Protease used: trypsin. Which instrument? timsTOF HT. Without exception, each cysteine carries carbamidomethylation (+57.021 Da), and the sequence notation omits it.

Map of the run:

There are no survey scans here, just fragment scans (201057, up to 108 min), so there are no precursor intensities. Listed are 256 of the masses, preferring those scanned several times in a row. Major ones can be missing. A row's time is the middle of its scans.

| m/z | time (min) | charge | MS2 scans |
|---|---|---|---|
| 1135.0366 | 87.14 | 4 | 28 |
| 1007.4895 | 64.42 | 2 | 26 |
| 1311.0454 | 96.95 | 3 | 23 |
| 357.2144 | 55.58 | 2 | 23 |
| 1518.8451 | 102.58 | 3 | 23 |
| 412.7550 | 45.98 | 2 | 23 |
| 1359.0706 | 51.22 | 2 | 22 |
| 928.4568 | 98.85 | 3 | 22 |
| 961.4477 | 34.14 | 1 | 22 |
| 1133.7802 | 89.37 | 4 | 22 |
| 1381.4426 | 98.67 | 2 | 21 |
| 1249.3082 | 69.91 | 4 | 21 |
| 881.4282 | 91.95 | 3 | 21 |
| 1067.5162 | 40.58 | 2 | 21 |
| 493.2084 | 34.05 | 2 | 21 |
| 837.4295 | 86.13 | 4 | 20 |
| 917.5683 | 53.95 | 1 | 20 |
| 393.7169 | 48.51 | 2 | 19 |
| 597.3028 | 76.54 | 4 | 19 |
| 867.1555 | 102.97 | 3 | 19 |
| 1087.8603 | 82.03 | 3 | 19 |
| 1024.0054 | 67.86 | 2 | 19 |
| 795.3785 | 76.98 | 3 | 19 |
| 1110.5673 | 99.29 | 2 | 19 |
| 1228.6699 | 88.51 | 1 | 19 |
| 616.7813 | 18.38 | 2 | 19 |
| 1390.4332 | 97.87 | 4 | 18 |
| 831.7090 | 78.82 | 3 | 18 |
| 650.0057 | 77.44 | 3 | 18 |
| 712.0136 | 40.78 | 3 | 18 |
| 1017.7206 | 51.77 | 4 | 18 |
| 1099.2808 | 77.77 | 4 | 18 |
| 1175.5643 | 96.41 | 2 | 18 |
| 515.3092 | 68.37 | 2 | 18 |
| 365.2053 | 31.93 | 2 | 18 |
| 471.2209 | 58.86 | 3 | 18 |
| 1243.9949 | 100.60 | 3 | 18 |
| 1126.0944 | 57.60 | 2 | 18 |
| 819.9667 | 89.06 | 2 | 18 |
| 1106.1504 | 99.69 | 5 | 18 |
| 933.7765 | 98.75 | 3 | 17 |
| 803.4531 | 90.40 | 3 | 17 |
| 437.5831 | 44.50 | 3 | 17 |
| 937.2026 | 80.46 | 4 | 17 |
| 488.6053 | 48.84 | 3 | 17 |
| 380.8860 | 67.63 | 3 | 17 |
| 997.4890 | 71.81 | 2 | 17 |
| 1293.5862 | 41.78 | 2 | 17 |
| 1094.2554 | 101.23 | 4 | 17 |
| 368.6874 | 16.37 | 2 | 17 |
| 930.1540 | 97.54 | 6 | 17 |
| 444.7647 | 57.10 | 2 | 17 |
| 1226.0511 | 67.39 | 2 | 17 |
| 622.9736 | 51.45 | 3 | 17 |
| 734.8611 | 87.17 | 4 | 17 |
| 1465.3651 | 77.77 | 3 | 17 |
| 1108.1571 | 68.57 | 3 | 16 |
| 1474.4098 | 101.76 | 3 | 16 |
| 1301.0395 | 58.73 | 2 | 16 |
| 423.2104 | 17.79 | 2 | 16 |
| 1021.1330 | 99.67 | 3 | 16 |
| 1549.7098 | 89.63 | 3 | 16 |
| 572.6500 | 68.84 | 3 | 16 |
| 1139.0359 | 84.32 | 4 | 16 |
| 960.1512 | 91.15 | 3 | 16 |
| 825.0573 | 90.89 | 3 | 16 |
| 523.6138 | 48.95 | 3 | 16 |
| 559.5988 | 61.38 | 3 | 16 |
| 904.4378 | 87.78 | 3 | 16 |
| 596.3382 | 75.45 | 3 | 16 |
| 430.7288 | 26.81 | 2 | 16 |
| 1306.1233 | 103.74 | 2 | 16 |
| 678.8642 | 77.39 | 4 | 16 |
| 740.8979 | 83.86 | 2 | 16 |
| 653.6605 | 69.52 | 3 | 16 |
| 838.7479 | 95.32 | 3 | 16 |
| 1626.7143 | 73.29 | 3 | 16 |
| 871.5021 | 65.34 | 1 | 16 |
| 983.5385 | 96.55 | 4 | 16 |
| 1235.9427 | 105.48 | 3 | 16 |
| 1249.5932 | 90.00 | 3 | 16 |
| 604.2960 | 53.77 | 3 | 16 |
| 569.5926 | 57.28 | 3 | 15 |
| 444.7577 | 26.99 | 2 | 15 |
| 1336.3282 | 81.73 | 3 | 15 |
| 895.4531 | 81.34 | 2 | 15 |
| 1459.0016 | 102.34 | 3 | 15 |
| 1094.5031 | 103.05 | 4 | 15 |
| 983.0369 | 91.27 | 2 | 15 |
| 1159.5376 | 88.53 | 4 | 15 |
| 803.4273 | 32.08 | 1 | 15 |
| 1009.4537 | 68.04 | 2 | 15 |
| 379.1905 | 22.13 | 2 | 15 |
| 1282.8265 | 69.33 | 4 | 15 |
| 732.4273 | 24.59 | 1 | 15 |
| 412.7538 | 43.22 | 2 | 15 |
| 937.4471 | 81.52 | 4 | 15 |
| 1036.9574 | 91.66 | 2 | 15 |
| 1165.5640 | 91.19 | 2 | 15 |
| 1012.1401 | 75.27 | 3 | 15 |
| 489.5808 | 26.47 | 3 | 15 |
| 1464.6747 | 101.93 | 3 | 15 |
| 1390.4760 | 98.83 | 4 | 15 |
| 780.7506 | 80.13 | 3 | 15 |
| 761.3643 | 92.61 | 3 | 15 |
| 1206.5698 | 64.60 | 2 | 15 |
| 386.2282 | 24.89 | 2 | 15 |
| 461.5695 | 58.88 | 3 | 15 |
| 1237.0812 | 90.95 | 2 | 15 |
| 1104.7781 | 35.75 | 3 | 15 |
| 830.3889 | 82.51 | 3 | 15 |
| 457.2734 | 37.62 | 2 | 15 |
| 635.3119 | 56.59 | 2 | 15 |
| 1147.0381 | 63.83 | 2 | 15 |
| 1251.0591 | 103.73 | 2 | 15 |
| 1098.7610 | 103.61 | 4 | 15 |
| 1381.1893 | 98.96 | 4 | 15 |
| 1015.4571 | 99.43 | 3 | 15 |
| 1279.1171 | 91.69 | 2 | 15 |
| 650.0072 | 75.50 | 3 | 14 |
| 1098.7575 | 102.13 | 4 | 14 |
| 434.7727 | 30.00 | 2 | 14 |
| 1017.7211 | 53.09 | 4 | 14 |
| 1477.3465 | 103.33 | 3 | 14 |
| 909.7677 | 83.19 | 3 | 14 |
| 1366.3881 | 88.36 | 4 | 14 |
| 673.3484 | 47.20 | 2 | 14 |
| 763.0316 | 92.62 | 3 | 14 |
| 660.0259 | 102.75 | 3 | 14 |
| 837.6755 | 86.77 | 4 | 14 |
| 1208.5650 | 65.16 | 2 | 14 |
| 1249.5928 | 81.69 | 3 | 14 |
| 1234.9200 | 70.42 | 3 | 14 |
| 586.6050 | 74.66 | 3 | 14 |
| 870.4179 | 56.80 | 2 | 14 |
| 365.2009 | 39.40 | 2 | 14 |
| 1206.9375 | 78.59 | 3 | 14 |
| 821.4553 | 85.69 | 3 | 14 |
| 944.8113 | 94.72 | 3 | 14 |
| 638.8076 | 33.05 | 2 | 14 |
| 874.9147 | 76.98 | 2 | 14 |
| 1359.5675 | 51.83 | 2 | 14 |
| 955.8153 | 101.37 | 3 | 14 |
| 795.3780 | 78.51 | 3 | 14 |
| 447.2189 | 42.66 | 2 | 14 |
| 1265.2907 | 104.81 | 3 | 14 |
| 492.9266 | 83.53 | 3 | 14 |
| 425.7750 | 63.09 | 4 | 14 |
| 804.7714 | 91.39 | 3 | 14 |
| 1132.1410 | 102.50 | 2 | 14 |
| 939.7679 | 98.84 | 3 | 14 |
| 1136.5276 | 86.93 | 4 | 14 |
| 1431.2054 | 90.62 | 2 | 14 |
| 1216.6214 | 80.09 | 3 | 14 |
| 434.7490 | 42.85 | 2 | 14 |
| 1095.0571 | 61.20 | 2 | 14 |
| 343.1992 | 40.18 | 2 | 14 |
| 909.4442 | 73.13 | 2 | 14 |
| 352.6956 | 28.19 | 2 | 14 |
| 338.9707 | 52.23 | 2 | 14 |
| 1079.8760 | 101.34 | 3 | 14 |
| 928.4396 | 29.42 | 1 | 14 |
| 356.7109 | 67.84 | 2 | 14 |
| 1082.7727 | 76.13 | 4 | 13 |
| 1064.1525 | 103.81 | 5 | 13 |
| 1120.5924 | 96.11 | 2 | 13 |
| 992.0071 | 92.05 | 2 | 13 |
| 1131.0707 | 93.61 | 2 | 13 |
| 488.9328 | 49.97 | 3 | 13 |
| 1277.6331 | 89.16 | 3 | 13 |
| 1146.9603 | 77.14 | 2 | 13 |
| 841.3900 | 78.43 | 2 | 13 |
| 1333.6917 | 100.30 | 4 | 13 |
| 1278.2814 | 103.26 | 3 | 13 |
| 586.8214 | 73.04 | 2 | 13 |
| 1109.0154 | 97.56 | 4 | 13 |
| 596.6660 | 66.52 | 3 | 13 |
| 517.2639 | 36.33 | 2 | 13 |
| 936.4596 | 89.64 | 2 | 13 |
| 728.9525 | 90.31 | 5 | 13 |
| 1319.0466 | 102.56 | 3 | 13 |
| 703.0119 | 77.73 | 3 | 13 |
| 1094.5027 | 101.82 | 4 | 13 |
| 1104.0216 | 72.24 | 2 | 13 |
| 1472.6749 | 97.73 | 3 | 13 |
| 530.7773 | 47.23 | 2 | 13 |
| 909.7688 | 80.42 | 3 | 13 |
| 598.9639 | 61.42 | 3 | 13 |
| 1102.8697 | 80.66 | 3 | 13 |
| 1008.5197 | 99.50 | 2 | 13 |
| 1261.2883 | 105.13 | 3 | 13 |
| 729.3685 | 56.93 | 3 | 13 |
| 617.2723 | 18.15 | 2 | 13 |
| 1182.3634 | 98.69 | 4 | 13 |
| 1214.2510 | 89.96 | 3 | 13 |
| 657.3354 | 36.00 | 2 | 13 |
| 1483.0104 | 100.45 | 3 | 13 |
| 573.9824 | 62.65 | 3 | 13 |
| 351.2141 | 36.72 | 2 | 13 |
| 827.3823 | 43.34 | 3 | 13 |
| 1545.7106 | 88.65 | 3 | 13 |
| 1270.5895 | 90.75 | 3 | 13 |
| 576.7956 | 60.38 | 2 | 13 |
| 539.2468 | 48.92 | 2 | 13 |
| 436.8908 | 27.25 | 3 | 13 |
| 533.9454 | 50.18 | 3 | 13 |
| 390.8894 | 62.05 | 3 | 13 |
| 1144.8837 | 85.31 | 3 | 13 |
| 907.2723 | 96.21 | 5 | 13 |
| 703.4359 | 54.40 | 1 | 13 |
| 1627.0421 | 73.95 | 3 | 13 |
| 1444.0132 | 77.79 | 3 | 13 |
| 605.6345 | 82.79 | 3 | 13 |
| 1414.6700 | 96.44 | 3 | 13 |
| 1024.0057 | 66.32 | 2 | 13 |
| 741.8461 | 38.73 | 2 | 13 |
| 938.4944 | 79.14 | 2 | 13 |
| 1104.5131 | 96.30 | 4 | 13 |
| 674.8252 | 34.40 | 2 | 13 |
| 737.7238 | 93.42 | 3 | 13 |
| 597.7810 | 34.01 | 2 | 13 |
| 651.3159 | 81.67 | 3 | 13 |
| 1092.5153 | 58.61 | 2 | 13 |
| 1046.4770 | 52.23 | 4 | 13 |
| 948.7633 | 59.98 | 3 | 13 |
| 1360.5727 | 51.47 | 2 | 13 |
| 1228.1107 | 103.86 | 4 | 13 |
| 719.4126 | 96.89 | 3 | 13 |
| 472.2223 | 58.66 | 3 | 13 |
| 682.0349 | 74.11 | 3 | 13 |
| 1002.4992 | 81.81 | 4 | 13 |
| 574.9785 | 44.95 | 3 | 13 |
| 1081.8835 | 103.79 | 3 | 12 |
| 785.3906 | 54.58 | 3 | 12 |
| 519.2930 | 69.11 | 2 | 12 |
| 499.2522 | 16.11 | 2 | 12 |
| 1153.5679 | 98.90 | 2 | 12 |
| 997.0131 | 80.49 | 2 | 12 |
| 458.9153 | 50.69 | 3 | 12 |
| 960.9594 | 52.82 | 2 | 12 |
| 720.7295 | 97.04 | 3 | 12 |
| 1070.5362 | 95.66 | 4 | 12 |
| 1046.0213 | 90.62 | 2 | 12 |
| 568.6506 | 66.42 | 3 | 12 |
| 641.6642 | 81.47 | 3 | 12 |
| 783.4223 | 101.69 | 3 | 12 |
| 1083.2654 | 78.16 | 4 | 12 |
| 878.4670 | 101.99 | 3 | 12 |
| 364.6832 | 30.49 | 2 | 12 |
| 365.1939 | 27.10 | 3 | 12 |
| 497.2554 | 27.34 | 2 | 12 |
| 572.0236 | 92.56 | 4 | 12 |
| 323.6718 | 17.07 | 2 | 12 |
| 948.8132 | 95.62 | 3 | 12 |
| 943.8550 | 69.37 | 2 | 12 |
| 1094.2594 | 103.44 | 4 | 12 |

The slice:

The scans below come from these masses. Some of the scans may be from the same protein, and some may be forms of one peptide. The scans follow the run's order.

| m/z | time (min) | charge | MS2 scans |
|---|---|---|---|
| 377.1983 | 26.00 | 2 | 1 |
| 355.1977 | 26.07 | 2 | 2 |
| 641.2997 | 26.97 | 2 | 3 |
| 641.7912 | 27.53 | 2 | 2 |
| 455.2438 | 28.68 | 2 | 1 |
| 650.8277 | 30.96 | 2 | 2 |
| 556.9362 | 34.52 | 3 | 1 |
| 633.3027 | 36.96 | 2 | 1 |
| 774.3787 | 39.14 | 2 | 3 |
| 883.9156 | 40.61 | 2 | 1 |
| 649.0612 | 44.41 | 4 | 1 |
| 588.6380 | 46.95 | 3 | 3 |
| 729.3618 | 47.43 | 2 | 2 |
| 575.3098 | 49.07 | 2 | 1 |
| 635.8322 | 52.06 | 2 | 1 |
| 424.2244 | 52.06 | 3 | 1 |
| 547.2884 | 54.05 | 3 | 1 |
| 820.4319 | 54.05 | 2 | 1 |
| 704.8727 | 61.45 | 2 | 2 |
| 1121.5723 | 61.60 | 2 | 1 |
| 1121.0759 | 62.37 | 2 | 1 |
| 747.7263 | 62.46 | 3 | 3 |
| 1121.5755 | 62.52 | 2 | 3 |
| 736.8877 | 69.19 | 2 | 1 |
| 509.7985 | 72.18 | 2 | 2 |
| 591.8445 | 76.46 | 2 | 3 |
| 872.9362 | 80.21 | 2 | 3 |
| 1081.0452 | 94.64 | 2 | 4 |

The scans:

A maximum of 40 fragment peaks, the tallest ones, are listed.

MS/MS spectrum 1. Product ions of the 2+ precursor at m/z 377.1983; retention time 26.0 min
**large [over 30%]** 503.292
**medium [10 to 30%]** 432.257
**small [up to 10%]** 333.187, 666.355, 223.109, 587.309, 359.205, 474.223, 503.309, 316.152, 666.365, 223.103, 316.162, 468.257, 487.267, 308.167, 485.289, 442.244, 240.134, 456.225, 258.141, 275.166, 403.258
Peak identities:
a2+	223.109
y3-NH3+	316.162
y3+	333.187
y4+	432.257
y5-H2O+	485.289
y5+	503.292
y6+	666.355
Possible sequences: {"SYAVSAR": "confident, 99%"}

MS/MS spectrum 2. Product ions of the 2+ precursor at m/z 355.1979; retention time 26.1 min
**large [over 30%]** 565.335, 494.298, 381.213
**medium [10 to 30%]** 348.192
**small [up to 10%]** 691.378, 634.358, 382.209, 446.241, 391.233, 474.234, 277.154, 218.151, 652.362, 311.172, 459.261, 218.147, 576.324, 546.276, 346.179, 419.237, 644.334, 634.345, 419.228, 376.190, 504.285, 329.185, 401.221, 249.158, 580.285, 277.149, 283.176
Peak identities:
y2+	218.151
int(LY-CO)	249.158
int(LY)	277.154
y5++	283.176
b4-H2O+	311.172
b4+	329.185
int(ALY)	348.192
y3+	381.213
int(ALYA)	419.228
b5-H2O+	474.234
y4+	494.298
y5+	565.335
y6-H2O+	634.358
y6+	652.362
Possible sequences: {"GSALYAK": "confident, 99%"}

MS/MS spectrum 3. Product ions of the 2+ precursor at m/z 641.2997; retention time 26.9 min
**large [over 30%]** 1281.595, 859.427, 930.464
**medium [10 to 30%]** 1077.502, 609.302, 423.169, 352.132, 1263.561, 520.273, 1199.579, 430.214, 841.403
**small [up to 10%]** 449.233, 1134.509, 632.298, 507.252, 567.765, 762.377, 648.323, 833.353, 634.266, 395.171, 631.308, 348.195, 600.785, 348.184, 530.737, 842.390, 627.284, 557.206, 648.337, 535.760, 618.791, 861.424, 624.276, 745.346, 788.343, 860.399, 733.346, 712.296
Peak identities:
y3+	348.184
b3+	352.132
b4+	423.169
y8++	430.214
y4+	449.233
y5+	520.273
y10-NH3++	530.737
y11++	567.765
precursor-CH4SO++	609.302
y6-NH3+	631.308
precursor-H2O++	632.298
b6+	634.266
y6+	648.337
y7-NH3+	745.346
y7+	762.377
b8+	833.353
y8-H2O+	841.403
y8-NH3+	842.390
y8+	859.427
y9+	930.464
y10+	1077.502
y11+	1134.509
precursor+	1281.595
Possible sequences: {"FGM[+15.9949]APNQATNSK": "confident, 99%"}

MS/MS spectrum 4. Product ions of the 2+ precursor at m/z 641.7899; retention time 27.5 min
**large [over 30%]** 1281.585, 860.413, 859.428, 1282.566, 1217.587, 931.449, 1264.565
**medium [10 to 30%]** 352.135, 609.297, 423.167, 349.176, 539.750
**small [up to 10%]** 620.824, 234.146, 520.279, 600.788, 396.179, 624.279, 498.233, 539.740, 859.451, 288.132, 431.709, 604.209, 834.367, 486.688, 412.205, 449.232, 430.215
Against scan 3, the neutral mass is about 0.98 Da heavier. Recurring here: that scan's b3+, b4+, y4+ and y5+. Shifted by that mass: that scan's y8+ to 860.413, y9+ to 931.449.
Peak identities:
y2+	234.146
b3+	352.135
b4+	423.167
y4+	449.232
y5+	520.279
y10++	539.740
y8+	860.413
y9+	931.449
Possible sequences: {"FGM[+15.9949]APN[+0.9840]QATNSK": "possible, 60%", "FGM[+15.9949]APNQATN[+0.9840]SK": "unlikely, 25%", "FGM[+15.9949]APNQ[+0.9840]ATNSK": "unlikely, 15%"}
The doubt is over which residue is modified.

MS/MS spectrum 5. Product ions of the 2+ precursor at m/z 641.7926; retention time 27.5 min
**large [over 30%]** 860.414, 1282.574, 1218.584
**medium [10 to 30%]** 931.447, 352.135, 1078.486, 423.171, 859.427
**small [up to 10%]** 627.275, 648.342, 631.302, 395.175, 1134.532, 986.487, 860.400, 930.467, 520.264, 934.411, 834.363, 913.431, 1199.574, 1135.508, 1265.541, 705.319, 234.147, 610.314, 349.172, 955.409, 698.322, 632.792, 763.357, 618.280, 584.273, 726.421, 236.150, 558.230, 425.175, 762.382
Against scan 3, the neutral mass is about 0.99 Da heavier. Shared peaks include that scan's b3+ and b4+. Shifted by that mass: scan 3's y3+ to 349.172, y7+ to 763.357, y8+ to 860.414, y9+ to 931.447, y10+ to 1078.486.
Peak identities:
y2+	234.147
y3+	349.172
b3+	352.135
a4+	395.175
b4+	423.171
int(PNQATN[+0.9840])	627.275
y6-H2O+	631.302
precursor-H2O++	632.792
y7+	763.357
y8+	860.414
y9+	931.447
b9+	934.411
y10+	1078.486
y11+	1135.508
precursor+	1282.574
Possible sequences: {"FGM[+15.9949]APNQATN[+0.9840]SK": "likely, 70%", "FGM[+15.9949]APN[+0.9840]QATNSK": "unlikely, 30%"}
The doubt is over which residue is modified.

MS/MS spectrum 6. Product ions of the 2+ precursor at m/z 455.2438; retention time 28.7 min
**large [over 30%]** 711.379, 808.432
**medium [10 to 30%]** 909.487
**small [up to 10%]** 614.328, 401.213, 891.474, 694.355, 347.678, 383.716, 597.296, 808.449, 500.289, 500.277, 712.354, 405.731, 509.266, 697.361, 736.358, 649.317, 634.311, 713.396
Peak identities:
y6-NH3++	347.678
y3+	401.213
y4+	500.277
b5+	509.266
y5-NH3+	597.296
y5+	614.328
y6-NH3+	694.355
y6+	711.379
y7+	808.432
Possible sequences: {"TPPNVPER": "confident, 99%"}

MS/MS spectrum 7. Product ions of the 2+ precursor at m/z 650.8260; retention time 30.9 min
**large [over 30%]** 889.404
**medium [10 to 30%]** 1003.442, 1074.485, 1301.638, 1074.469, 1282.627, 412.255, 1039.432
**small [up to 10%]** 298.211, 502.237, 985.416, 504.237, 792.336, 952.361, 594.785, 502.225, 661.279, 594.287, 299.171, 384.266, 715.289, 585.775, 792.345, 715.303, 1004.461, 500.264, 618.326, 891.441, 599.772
Peak identities:
b3+	298.211
int(IAN)	299.171
b4+	412.255
y9++	502.225
y4+	504.237
y11-NH3++	585.775
y11++	594.287
y11++ iso1	594.785
y6-NH3+	661.279
y7+	792.345
y8+	889.404
y9+	1003.442
y10+	1074.485
Possible sequences: {"IIANPNSSAEER": "confident, 99%"}

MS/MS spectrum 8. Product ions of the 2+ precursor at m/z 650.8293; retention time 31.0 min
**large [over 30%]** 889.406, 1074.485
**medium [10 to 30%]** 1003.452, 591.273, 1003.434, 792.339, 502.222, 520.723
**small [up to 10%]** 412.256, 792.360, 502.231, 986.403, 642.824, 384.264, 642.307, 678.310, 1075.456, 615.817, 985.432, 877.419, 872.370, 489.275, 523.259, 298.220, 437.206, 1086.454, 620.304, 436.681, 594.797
The same precursor as scan 7 and at about the same time. Shared peaks include scan 7's b4+, y7+, y8+, y9+, y9++ and y10+.
Peak identities:
a4+	384.264
b4+	412.256
y9++	502.222
y5+	591.273
precursor-NH3++	642.307
y6+	678.310
y7+	792.339
y8-NH3+	872.370
y8+	889.406
y9-H2O+	985.432
y9-NH3+	986.403
y9+	1003.452
y10+	1074.485
Possible sequences: {"IIANPNSSAEER": "confident, 99%"}

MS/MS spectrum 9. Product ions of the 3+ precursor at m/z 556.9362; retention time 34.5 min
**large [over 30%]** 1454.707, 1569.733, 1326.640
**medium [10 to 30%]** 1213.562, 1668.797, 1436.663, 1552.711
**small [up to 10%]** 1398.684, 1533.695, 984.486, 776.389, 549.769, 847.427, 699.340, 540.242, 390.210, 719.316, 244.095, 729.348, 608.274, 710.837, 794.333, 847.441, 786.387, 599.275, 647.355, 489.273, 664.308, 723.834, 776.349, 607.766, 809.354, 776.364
Peak identities:
int(DGA)	244.095
y4+	390.210
y5+	489.273
b11++	540.242
y11++	549.769
y7+	647.355
y14++	699.340
y16-H2O++	776.364
y8+	776.389
y9+	847.427
y10+	984.486
y12+	1213.562
y13+	1326.640
y15+	1454.707
y16-NH3+	1552.711
y16+	1569.733
precursor+	1668.797
Possible sequences: {"VDGALDNHAEGTVSGAR": "confident, 99%"}

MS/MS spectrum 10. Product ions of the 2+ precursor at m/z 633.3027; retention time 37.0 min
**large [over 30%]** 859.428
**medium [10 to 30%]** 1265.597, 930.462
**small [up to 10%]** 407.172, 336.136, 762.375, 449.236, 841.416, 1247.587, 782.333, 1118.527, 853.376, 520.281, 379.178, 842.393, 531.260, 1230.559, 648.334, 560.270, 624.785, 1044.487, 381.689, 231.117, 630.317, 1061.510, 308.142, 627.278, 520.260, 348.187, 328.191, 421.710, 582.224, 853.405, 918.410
Against scan 3, the neutral mass is about 15.99 Da lighter. Recurring here: scan 3's y3+, y4+, y5+, y6+, y7+, y8+ and y9+. Shifted by that mass: that scan's b3+ to 336.136, b4+ to 407.172, y10+ to 1061.510, y11+ to 1118.527.
Peak identities:
a3+	308.142
b3+	336.136
y3+	348.187
a4+	379.178
y7++	381.689
b4+	407.172
y8-NH3++	421.710
y4+	449.236
y5+	520.281
y10++	531.260
precursor-NH3++	624.785
y6-H2O+	630.317
y6+	648.334
y7+	762.375
y8-H2O+	841.416
y8-NH3+	842.393
y8+	859.428
b9+	918.410
y9+	930.462
y10-NH3+	1044.487
y10+	1061.510
y11+	1118.527
precursor+	1265.597
Possible sequences: {"FGMAPNQATNSK": "confident, 99%"}

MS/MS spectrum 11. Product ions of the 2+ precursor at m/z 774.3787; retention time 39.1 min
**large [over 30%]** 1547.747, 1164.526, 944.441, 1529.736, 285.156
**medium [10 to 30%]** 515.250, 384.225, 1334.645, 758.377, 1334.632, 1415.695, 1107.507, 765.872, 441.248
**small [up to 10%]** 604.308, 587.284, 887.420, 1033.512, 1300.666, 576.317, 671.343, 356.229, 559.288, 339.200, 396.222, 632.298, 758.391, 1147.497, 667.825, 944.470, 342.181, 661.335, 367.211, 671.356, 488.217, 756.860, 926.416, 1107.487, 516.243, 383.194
Peak identities:
b3+	285.156
a4+	356.229
int(PVAD)	383.194
b4+	384.225
b5+	441.248
y5+	515.250
a6+	576.317
b6-NH3+	587.284
b6+	604.308
y12++	632.298
b7+	661.335
y13++	667.825
y6+	671.343
y7+	758.377
precursor-NH3++	765.872
y8+	887.420
y9+	944.441
b10+	1033.512
y10+	1107.507
y11-NH3+	1147.497
y11+	1164.526
b13+	1300.666
y13+	1334.632
b14+	1415.695
precursor+	1547.747
Possible sequences: {"VNAVGYGESRPVADN": "confident, 99%"}

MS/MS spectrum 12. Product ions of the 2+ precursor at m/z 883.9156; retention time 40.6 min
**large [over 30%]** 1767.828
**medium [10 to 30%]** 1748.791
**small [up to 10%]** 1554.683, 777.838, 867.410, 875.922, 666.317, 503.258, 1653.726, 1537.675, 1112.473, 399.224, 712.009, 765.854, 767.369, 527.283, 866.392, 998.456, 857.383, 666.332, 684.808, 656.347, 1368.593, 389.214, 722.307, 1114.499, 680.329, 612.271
Peak identities:
y3+	389.214
b4+	399.224
y4+	503.258
b5+	527.283
y10-NH3++	612.271
y5+	666.317
y11++	684.808
y6+	767.369
y13++	777.838
y9+	1112.473
y11+	1368.593
y13+	1554.683
y14+	1653.726
Possible sequences: {"IVGEQQDETTYNVDR": "confident, 99%"}

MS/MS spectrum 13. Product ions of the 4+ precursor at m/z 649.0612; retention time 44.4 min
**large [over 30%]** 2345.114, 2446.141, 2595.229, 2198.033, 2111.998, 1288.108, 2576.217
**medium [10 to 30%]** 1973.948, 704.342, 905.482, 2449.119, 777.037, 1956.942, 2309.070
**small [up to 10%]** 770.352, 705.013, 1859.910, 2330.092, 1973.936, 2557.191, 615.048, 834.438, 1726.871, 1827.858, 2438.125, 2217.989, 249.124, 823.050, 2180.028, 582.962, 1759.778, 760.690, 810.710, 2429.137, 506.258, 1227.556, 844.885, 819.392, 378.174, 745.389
Peak identities:
b2+	249.124
b3-H2O+	378.174
y4+	506.258
y18+++	704.342
y6-H2O+	745.389
y7+	834.438
b14++	844.885
y8+	905.482
y15-H2O+	1726.871
b15+	1759.778
y16+	1859.910
y17-NH3+	1956.942
y17+	1973.948
y19-H2O+	2180.028
y19+	2198.033
y20+	2345.114
b21-H2O+	2429.137
y21+	2446.141
Possible sequences: {"FTFSHNDNNRPTQEAATRPFDK": "probable, 90%"}

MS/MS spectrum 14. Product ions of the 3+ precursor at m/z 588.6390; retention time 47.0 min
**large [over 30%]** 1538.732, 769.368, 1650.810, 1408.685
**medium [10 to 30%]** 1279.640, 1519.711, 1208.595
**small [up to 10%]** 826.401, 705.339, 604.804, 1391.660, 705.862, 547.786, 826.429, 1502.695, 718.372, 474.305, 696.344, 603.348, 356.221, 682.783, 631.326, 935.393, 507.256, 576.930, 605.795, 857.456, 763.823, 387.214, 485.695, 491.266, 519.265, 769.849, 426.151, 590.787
Peak identities:
b3+	356.221
y4+	474.305
y8++	519.265
y9++	547.786
y5+	603.348
y10++	604.804
y11-H2O++	631.326
y6+	718.372
y13++	769.368
y7-NH3+	857.456
y10+	1208.595
y11+	1279.640
y12-NH3+	1391.660
y12+	1408.685
y13-H2O+	1519.711
y14+	1650.810
Possible sequences: {"IIEEANGYRDEVISR": "confident, 99%"}

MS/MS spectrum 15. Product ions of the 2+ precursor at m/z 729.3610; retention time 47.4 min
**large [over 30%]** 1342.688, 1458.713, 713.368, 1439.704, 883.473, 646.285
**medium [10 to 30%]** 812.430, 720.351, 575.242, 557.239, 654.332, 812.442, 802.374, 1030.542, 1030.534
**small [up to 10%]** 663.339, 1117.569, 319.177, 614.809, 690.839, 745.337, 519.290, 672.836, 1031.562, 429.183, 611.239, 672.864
Peak identities:
y3+	319.177
y5+	519.290
b5-H2O+	557.239
b5+	575.242
y12-NH3++	614.809
b6+	646.285
y13-NH3++	663.339
y7+	713.368
precursor-H2O++	720.351
b7+	745.337
b8+	802.374
y8+	812.442
y9+	883.473
y10+	1030.542
y11+	1117.569
y13+	1342.688
Possible sequences: {"DPQSFAVGHISGSR": "confident, 99%"}

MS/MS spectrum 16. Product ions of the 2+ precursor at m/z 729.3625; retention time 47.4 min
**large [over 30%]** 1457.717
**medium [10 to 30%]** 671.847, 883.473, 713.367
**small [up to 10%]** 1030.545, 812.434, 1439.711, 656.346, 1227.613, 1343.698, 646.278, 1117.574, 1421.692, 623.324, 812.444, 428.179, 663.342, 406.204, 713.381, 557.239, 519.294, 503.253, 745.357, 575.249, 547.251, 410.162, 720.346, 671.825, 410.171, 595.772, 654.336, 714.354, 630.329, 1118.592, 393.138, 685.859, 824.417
The same precursor as scan 15 and at about the same time. Shared peaks include scan 15's b5+, b6+, y5+, y7+, y8+, y9+, y10+ and y11+.
Peak identities:
y4+	406.204
b4-H2O+	410.171
b4+	428.179
y5+	519.294
a5+	547.251
b5-H2O+	557.239
b5+	575.249
y12++	623.324
int(PQSFAV)	630.329
b6+	646.278
y6+	656.346
y13-NH3++	663.342
y13++	671.847
y7+	713.367
precursor-H2O++	720.346
b7+	745.357
y8+	812.434
y9+	883.473
y10+	1030.545
y11+	1117.574
y12-H2O+	1227.613
precursor+	1457.717
Possible sequences: {"DPQSFAVGHISGSR": "confident, 99%"}

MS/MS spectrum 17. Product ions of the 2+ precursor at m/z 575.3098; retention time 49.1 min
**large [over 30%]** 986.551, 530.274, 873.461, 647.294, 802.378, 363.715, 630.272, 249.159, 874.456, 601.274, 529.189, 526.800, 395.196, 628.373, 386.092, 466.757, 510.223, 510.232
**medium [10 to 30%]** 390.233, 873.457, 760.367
Peak identities:
a2+	249.159
b3+	390.233
y3+	395.196
y4+	510.232
y5-NH3+	630.272
y5+	647.294
y6+	760.367
y7+	873.457
y8+	986.551
Possible sequences: {"YLILHN[+0.9840]GYR": "confident, 98%"}

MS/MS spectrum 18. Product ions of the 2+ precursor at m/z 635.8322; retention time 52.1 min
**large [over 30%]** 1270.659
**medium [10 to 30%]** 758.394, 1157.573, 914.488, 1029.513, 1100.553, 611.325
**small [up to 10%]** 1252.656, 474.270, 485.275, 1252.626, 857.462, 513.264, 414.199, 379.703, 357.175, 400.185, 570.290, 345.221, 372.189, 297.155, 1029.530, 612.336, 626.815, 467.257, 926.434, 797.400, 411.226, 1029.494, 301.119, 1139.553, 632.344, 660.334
Peak identities:
y3+	345.221
b4+	357.175
y6++	379.703
b5+	414.199
y4+	474.270
a6+	485.275
b6+	513.264
y11-H2O++	570.290
y5+	611.325
precursor-H2O++	626.815
a7+	632.344
b7+	660.334
y6+	758.394
b8+	797.400
y7+	857.462
y8+	914.488
b9+	926.434
y9+	1029.513
y10+	1100.553
y11-H2O+	1139.553
y11+	1157.573
precursor+	1270.659
Possible sequences: {"LGADGVFHEVAR": "confident, 99%"}

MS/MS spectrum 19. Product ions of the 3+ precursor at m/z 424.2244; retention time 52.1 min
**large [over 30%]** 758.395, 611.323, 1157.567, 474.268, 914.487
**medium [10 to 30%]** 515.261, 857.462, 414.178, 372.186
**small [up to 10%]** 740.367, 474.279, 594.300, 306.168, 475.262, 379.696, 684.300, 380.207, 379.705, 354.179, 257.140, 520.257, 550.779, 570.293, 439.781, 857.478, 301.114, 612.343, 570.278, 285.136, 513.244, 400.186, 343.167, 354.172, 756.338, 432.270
The same neutral mass as scan 18, in a different charge state and at about the same time. Recurring here: scan 18's y4+, y5+, y6+, y6++, y7+, y8+ and y11+.
Peak identities:
int(FH-CO)	257.140
int(FH)	285.136
int(GADG)	301.114
y5++	306.168
y6++	379.705
int(FHE)	414.178
y4+	474.268
int(VFHE)	513.244
y9++	515.261
y10++	550.779
y11-H2O++	570.278
y5-NH3+	594.300
y5+	611.323
y6+	758.395
y7+	857.462
y8+	914.487
y11+	1157.567
Possible sequences: {"LGADGVFHEVAR": "confident, 99%"}

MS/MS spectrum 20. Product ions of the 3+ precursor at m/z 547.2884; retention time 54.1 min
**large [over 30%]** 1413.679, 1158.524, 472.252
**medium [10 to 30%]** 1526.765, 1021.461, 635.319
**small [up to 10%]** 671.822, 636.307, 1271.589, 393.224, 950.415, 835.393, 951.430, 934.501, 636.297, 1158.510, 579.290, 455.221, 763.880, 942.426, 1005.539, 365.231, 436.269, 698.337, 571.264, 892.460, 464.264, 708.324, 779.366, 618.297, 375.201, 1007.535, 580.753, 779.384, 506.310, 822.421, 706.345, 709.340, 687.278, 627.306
Peak identities:
y3+	375.201
int(AALH)	393.224
y4-NH3+	455.221
y4+	472.252
y5-NH3+	618.297
y11-H2O++	627.306
y5+	635.319
y11++	636.307
y12++	671.822
y13-H2O++	698.337
y6+	706.345
y14++	763.880
y7+	835.393
b9+	934.501
y8+	950.415
b10+	1005.539
y9+	1021.461
y10+	1158.524
y11+	1271.589
y13+	1413.679
y14+	1526.765
Possible sequences: {"LLAALHADEAYPAER": "confident, 99%"}

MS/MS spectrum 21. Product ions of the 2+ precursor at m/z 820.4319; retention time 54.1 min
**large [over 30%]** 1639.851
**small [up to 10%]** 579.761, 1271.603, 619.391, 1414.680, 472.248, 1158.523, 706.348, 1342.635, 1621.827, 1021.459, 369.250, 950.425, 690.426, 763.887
The same neutral mass as scan 20, at another charge and at about the same time. The peaks in common include scan 20's y4+, y6+, y8+, y9+, y10+, y11+ and y14++.
Peak identities:
b4+	369.250
y4+	472.248
y10++	579.761
b6+	619.391
b7+	690.426
y6+	706.348
y14++	763.887
y8+	950.425
y9+	1021.459
y10+	1158.523
y11+	1271.603
y12+	1342.635
precursor+	1639.851
Possible sequences: {"LLAALHADEAYPAER": "confident, 99%"}

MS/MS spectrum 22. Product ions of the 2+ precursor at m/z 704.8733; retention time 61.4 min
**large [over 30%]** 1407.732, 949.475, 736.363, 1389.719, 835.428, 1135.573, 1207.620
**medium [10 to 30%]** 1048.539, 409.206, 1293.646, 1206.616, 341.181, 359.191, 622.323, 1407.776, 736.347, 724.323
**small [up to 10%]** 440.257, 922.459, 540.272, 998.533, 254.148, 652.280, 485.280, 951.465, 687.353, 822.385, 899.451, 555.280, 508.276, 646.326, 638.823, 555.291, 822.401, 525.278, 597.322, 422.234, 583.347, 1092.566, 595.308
Peak identities:
b3-H2O+	254.148
b4-H2O+	341.181
b4+	359.191
y3+	409.206
b5-H2O+	440.257
y4+	508.276
b6-NH3+	555.280
y5+	622.323
y6+	736.363
y7+	835.428
b9+	899.451
y8+	949.475
b10+	998.533
y9+	1048.539
y10+	1135.573
y11+	1206.616
y11+ iso1	1207.620
y12+	1293.646
Possible sequences: {"LSASVNVNNVFDK with an M+2 precursor": "confident, 99%"}

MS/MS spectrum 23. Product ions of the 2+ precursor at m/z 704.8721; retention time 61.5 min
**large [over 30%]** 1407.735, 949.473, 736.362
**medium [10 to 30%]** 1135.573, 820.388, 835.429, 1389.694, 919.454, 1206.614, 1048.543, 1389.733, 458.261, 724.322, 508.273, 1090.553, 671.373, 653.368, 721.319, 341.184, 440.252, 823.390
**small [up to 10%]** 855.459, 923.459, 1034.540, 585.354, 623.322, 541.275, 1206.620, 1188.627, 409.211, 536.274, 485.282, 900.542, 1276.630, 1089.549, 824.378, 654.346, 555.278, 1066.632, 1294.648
Peak identities:
b4-H2O+	341.184
y3+	409.211
b5-H2O+	440.252
b5+	458.261
y4+	508.273
b6-NH3+	555.278
b7-H2O+	653.368
b7-NH3+	654.346
b7+	671.373
y6+	736.362
y7+	835.429
y8+	949.473
y9+	1048.543
y10+	1135.573
y11+	1206.614
Possible sequences: {"LSASVNVNNVFDK with an M+2 precursor": "confident, 99%"}

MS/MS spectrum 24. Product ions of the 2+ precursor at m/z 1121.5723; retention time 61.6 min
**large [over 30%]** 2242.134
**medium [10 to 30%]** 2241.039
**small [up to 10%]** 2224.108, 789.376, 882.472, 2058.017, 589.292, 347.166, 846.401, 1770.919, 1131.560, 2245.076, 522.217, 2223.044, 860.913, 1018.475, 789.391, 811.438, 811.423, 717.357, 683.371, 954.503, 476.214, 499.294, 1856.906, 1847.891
Peak identities:
y3+	347.166
y4+	476.214
y5+	589.292
b7+	683.371
y6+	717.357
b8+	811.438
y7+	846.401
b9+	882.472
y9+	1018.475
y10+	1131.560
y20+	2058.017
precursor+	2242.134
Possible sequences: {"IAELAGQQAAGTLTAEQLEN[+0.9840]GR": "probable, 85%", "anything else": "unlikely, 15%"}

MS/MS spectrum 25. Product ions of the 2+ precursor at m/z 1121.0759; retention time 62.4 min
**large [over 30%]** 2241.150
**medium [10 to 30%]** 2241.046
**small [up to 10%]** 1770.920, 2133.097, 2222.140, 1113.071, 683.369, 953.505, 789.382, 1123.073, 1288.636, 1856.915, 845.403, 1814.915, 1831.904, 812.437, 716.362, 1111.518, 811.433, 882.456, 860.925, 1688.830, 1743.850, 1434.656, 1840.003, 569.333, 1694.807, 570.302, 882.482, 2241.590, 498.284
Relative to scan 24, the neutral mass is about 0.99 Da lighter. The peaks in common include that scan's b7+, b8+ and b9+. Shifted by that mass: that scan's y6+ to 716.362, y7+ to 845.403.
Peak identities:
b5+	498.284
y5-H2O+	570.302
b7+	683.369
y6+	716.362
b8+	811.433
y7+	845.403
b9+	882.456
b10+	953.505
y12+	1288.636
y17+	1743.850
y18+	1814.915
Possible sequences: {"IAELAGQQAAGTLTAEQLENGR": "probable, 90%"}

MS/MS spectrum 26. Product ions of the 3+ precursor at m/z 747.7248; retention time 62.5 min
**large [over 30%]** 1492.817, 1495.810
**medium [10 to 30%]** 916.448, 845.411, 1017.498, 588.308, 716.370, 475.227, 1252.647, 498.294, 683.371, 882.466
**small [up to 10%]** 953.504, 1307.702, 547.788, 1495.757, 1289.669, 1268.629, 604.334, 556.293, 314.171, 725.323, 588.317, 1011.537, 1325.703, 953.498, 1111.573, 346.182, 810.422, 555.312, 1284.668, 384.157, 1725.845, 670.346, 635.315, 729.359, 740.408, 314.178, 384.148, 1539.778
Same neutral mass as scan 25, at another charge and at about the same time. Shared peaks include that scan's b5+, b7+, b9+, b10+, y6+ and y7+.
Peak identities:
b3+	314.171
y3+	346.182
y4+	475.227
b5+	498.294
b6+	555.312
y5+	588.308
b7+	683.371
y6+	716.370
y7+	845.411
b9+	882.466
y8+	916.448
b10+	953.504
y9+	1017.498
b12+	1111.573
b14-H2O+	1307.702
b14+	1325.703
y17-H2O+	1725.845
Possible sequences: {"IAELAGQQAAGTLTAEQLENGR": "confident, 99%"}

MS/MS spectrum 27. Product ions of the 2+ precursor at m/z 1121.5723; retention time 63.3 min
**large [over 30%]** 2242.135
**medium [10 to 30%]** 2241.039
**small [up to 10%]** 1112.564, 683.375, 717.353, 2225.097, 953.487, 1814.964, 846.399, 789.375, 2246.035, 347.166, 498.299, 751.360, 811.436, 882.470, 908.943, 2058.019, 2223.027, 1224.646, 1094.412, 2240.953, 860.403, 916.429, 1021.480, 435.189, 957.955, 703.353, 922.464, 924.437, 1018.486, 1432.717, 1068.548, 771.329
Same precursor as scan 24, but 2 min later. Shared peaks include that scan's b7+, b8+, b9+, y3+, y6+, y7+, y9+ and y20+.
Peak identities:
y3+	347.166
b5+	498.299
b7+	683.375
y6+	717.353
b8+	811.436
y7+	846.399
b9+	882.470
y9+	1018.486
precursor-H2O++	1112.564
b13+	1224.646
y20+	2058.019
precursor+	2242.135
Possible sequences: {"IAELAGQQAAGTLTAEQLEN[+0.9840]GR": "probable, 85%", "anything else": "unlikely, 15%"}

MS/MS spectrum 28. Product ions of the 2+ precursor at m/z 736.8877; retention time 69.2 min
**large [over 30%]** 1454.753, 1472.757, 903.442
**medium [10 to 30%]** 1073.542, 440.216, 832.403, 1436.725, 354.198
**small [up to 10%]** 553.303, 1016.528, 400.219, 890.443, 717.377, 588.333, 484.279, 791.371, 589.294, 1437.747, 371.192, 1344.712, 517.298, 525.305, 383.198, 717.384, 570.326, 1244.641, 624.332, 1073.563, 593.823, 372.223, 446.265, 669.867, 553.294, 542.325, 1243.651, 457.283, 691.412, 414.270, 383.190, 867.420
Peak identities:
int(ADAL)	371.192
a4+	372.223
b4-NH3+	383.190
b4+	400.219
b5-NH3+	440.216
y4+	446.265
y5+	517.298
b6-NH3+	553.294
b6+	570.326
y6+	588.333
y12++	593.823
b7-NH3+	624.332
y7+	717.377
y8+	832.403
b9-H2O+	867.420
y9+	903.442
y10+	1016.528
y11+	1073.542
y13+	1243.651
y14+	1344.712
precursor+	1472.757
Possible sequences: {"QTGLGLADEAADALK": "confident, 99%"}

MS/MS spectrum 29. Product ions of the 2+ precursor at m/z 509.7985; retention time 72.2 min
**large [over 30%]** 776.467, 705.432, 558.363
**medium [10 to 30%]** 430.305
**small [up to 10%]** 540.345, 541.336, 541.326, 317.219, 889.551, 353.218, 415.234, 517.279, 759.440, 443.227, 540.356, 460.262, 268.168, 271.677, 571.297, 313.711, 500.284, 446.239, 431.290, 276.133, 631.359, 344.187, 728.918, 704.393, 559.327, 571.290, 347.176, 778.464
Peak identities:
int(FQ)	276.133
y3+	317.219
int(AFQ)	347.176
y6++	353.218
y4+	430.305
b4-H2O+	443.227
int(FQLG)	446.239
y5-NH3+	541.336
y5+	558.363
b5-H2O+	571.290
y6+	705.432
y7-NH3+	759.440
y7+	776.467
y8+	889.551
Possible sequences: {"ELAFQLGLK": "confident, 99%"}

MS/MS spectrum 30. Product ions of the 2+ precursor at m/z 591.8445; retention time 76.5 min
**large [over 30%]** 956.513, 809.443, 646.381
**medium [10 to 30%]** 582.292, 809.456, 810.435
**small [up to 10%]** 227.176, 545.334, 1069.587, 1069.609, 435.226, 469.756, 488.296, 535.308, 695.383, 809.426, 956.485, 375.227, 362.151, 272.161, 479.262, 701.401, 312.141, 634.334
Peak identities:
b2+	227.176
int(TGL)	272.161
y3+	375.227
int(YTGL)	435.226
y8-H2O++	469.756
y9++	535.308
y5+	545.334
y6+	646.381
b6+	695.383
y7+	809.443
y8+	956.513
y9+	1069.587
Possible sequences: {"IIFYTGLIDK": "confident, 99%"}

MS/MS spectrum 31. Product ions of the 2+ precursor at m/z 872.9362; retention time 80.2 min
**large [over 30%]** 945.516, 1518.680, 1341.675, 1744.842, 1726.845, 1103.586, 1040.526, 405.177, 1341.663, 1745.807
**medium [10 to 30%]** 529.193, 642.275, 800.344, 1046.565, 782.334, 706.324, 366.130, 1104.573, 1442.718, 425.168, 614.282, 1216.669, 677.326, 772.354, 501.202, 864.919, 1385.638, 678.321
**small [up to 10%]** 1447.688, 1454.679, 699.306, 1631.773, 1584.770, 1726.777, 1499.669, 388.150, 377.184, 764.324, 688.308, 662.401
Peak identities:
b3+	366.130
a4+	501.202
b4+	529.193
a5+	614.282
b5+	642.275
y6+	662.401
b6+	699.306
a7+	772.354
b7-H2O+	782.334
b7+	800.344
y9+	945.516
y10+	1046.565
y11+	1103.586
y12+	1216.669
Possible sequences: {"SYDYLGTPAN[+0.9840]GLVAFR": "probable, 85%", "anything else": "unlikely, 15%"}

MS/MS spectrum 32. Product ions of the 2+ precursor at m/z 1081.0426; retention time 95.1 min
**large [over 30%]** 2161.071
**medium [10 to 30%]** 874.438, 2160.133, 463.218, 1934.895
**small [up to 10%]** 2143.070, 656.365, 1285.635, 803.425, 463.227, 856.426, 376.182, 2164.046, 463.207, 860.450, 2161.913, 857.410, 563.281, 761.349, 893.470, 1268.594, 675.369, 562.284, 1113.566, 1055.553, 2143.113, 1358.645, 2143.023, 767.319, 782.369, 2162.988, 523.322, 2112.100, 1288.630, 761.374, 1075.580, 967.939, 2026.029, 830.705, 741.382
Peak identities:
y4+	376.182
y5+	463.218
b5-H2O+	523.322
y6+	562.284
b6+	656.365
y7+	675.369
b7+	803.425
b8+	860.450
y9+	893.470
y19++	967.939
y11+	1113.566
b12+	1268.594
y14+	1358.645
y19+	1934.895
precursor+	2161.071
Possible sequences: {"IINSLDFGGMGYAFLVSGDGK": "confident, 99%"}

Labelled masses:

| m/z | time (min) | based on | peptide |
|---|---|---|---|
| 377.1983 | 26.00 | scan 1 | SYAVSAR |
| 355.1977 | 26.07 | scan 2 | GSALYAK |
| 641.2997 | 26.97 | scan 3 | FGM[+15.9949]APNQATNSK |
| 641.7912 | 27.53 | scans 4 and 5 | FGM[+15.9949]APNQATN[+0.9840]SK (site uncertain) |
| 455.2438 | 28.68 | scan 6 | TPPNVPER |
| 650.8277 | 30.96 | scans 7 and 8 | IIANPNSSAEER |
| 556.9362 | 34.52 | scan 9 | VDGALDNHAEGTVSGAR |
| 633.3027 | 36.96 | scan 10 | FGMAPNQATNSK |
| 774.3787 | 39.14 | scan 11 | VNAVGYGESRPVADN |
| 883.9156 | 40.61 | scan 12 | IVGEQQDETTYNVDR |
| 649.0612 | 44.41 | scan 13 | FTFSHNDNNRPTQEAATRPFDK |
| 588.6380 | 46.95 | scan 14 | IIEEANGYRDEVISR |
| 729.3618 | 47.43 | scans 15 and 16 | DPQSFAVGHISGSR |
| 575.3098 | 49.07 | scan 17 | YLILHN[+0.9840]GYR |
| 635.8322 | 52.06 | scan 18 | LGADGVFHEVAR |
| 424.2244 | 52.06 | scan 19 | LGADGVFHEVAR |
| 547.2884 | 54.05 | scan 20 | LLAALHADEAYPAER |
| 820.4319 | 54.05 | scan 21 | LLAALHADEAYPAER |
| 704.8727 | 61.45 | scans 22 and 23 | LSASVNVNNVFDK with an M+2 precursor |
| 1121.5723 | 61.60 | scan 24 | IAELAGQQAAGTLTAEQLEN[+0.9840]GR |
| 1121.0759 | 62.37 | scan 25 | IAELAGQQAAGTLTAEQLENGR |
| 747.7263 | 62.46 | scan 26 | IAELAGQQAAGTLTAEQLENGR |
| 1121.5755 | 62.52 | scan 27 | IAELAGQQAAGTLTAEQLEN[+0.9840]GR |
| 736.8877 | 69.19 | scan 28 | QTGLGLADEAADALK |
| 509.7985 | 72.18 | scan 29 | ELAFQLGLK |
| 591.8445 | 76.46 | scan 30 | IIFYTGLIDK |
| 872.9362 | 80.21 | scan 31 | SYDYLGTPAN[+0.9840]GLVAFR |
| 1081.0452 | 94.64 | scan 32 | IINSLDFGGMGYAFLVSGDGK |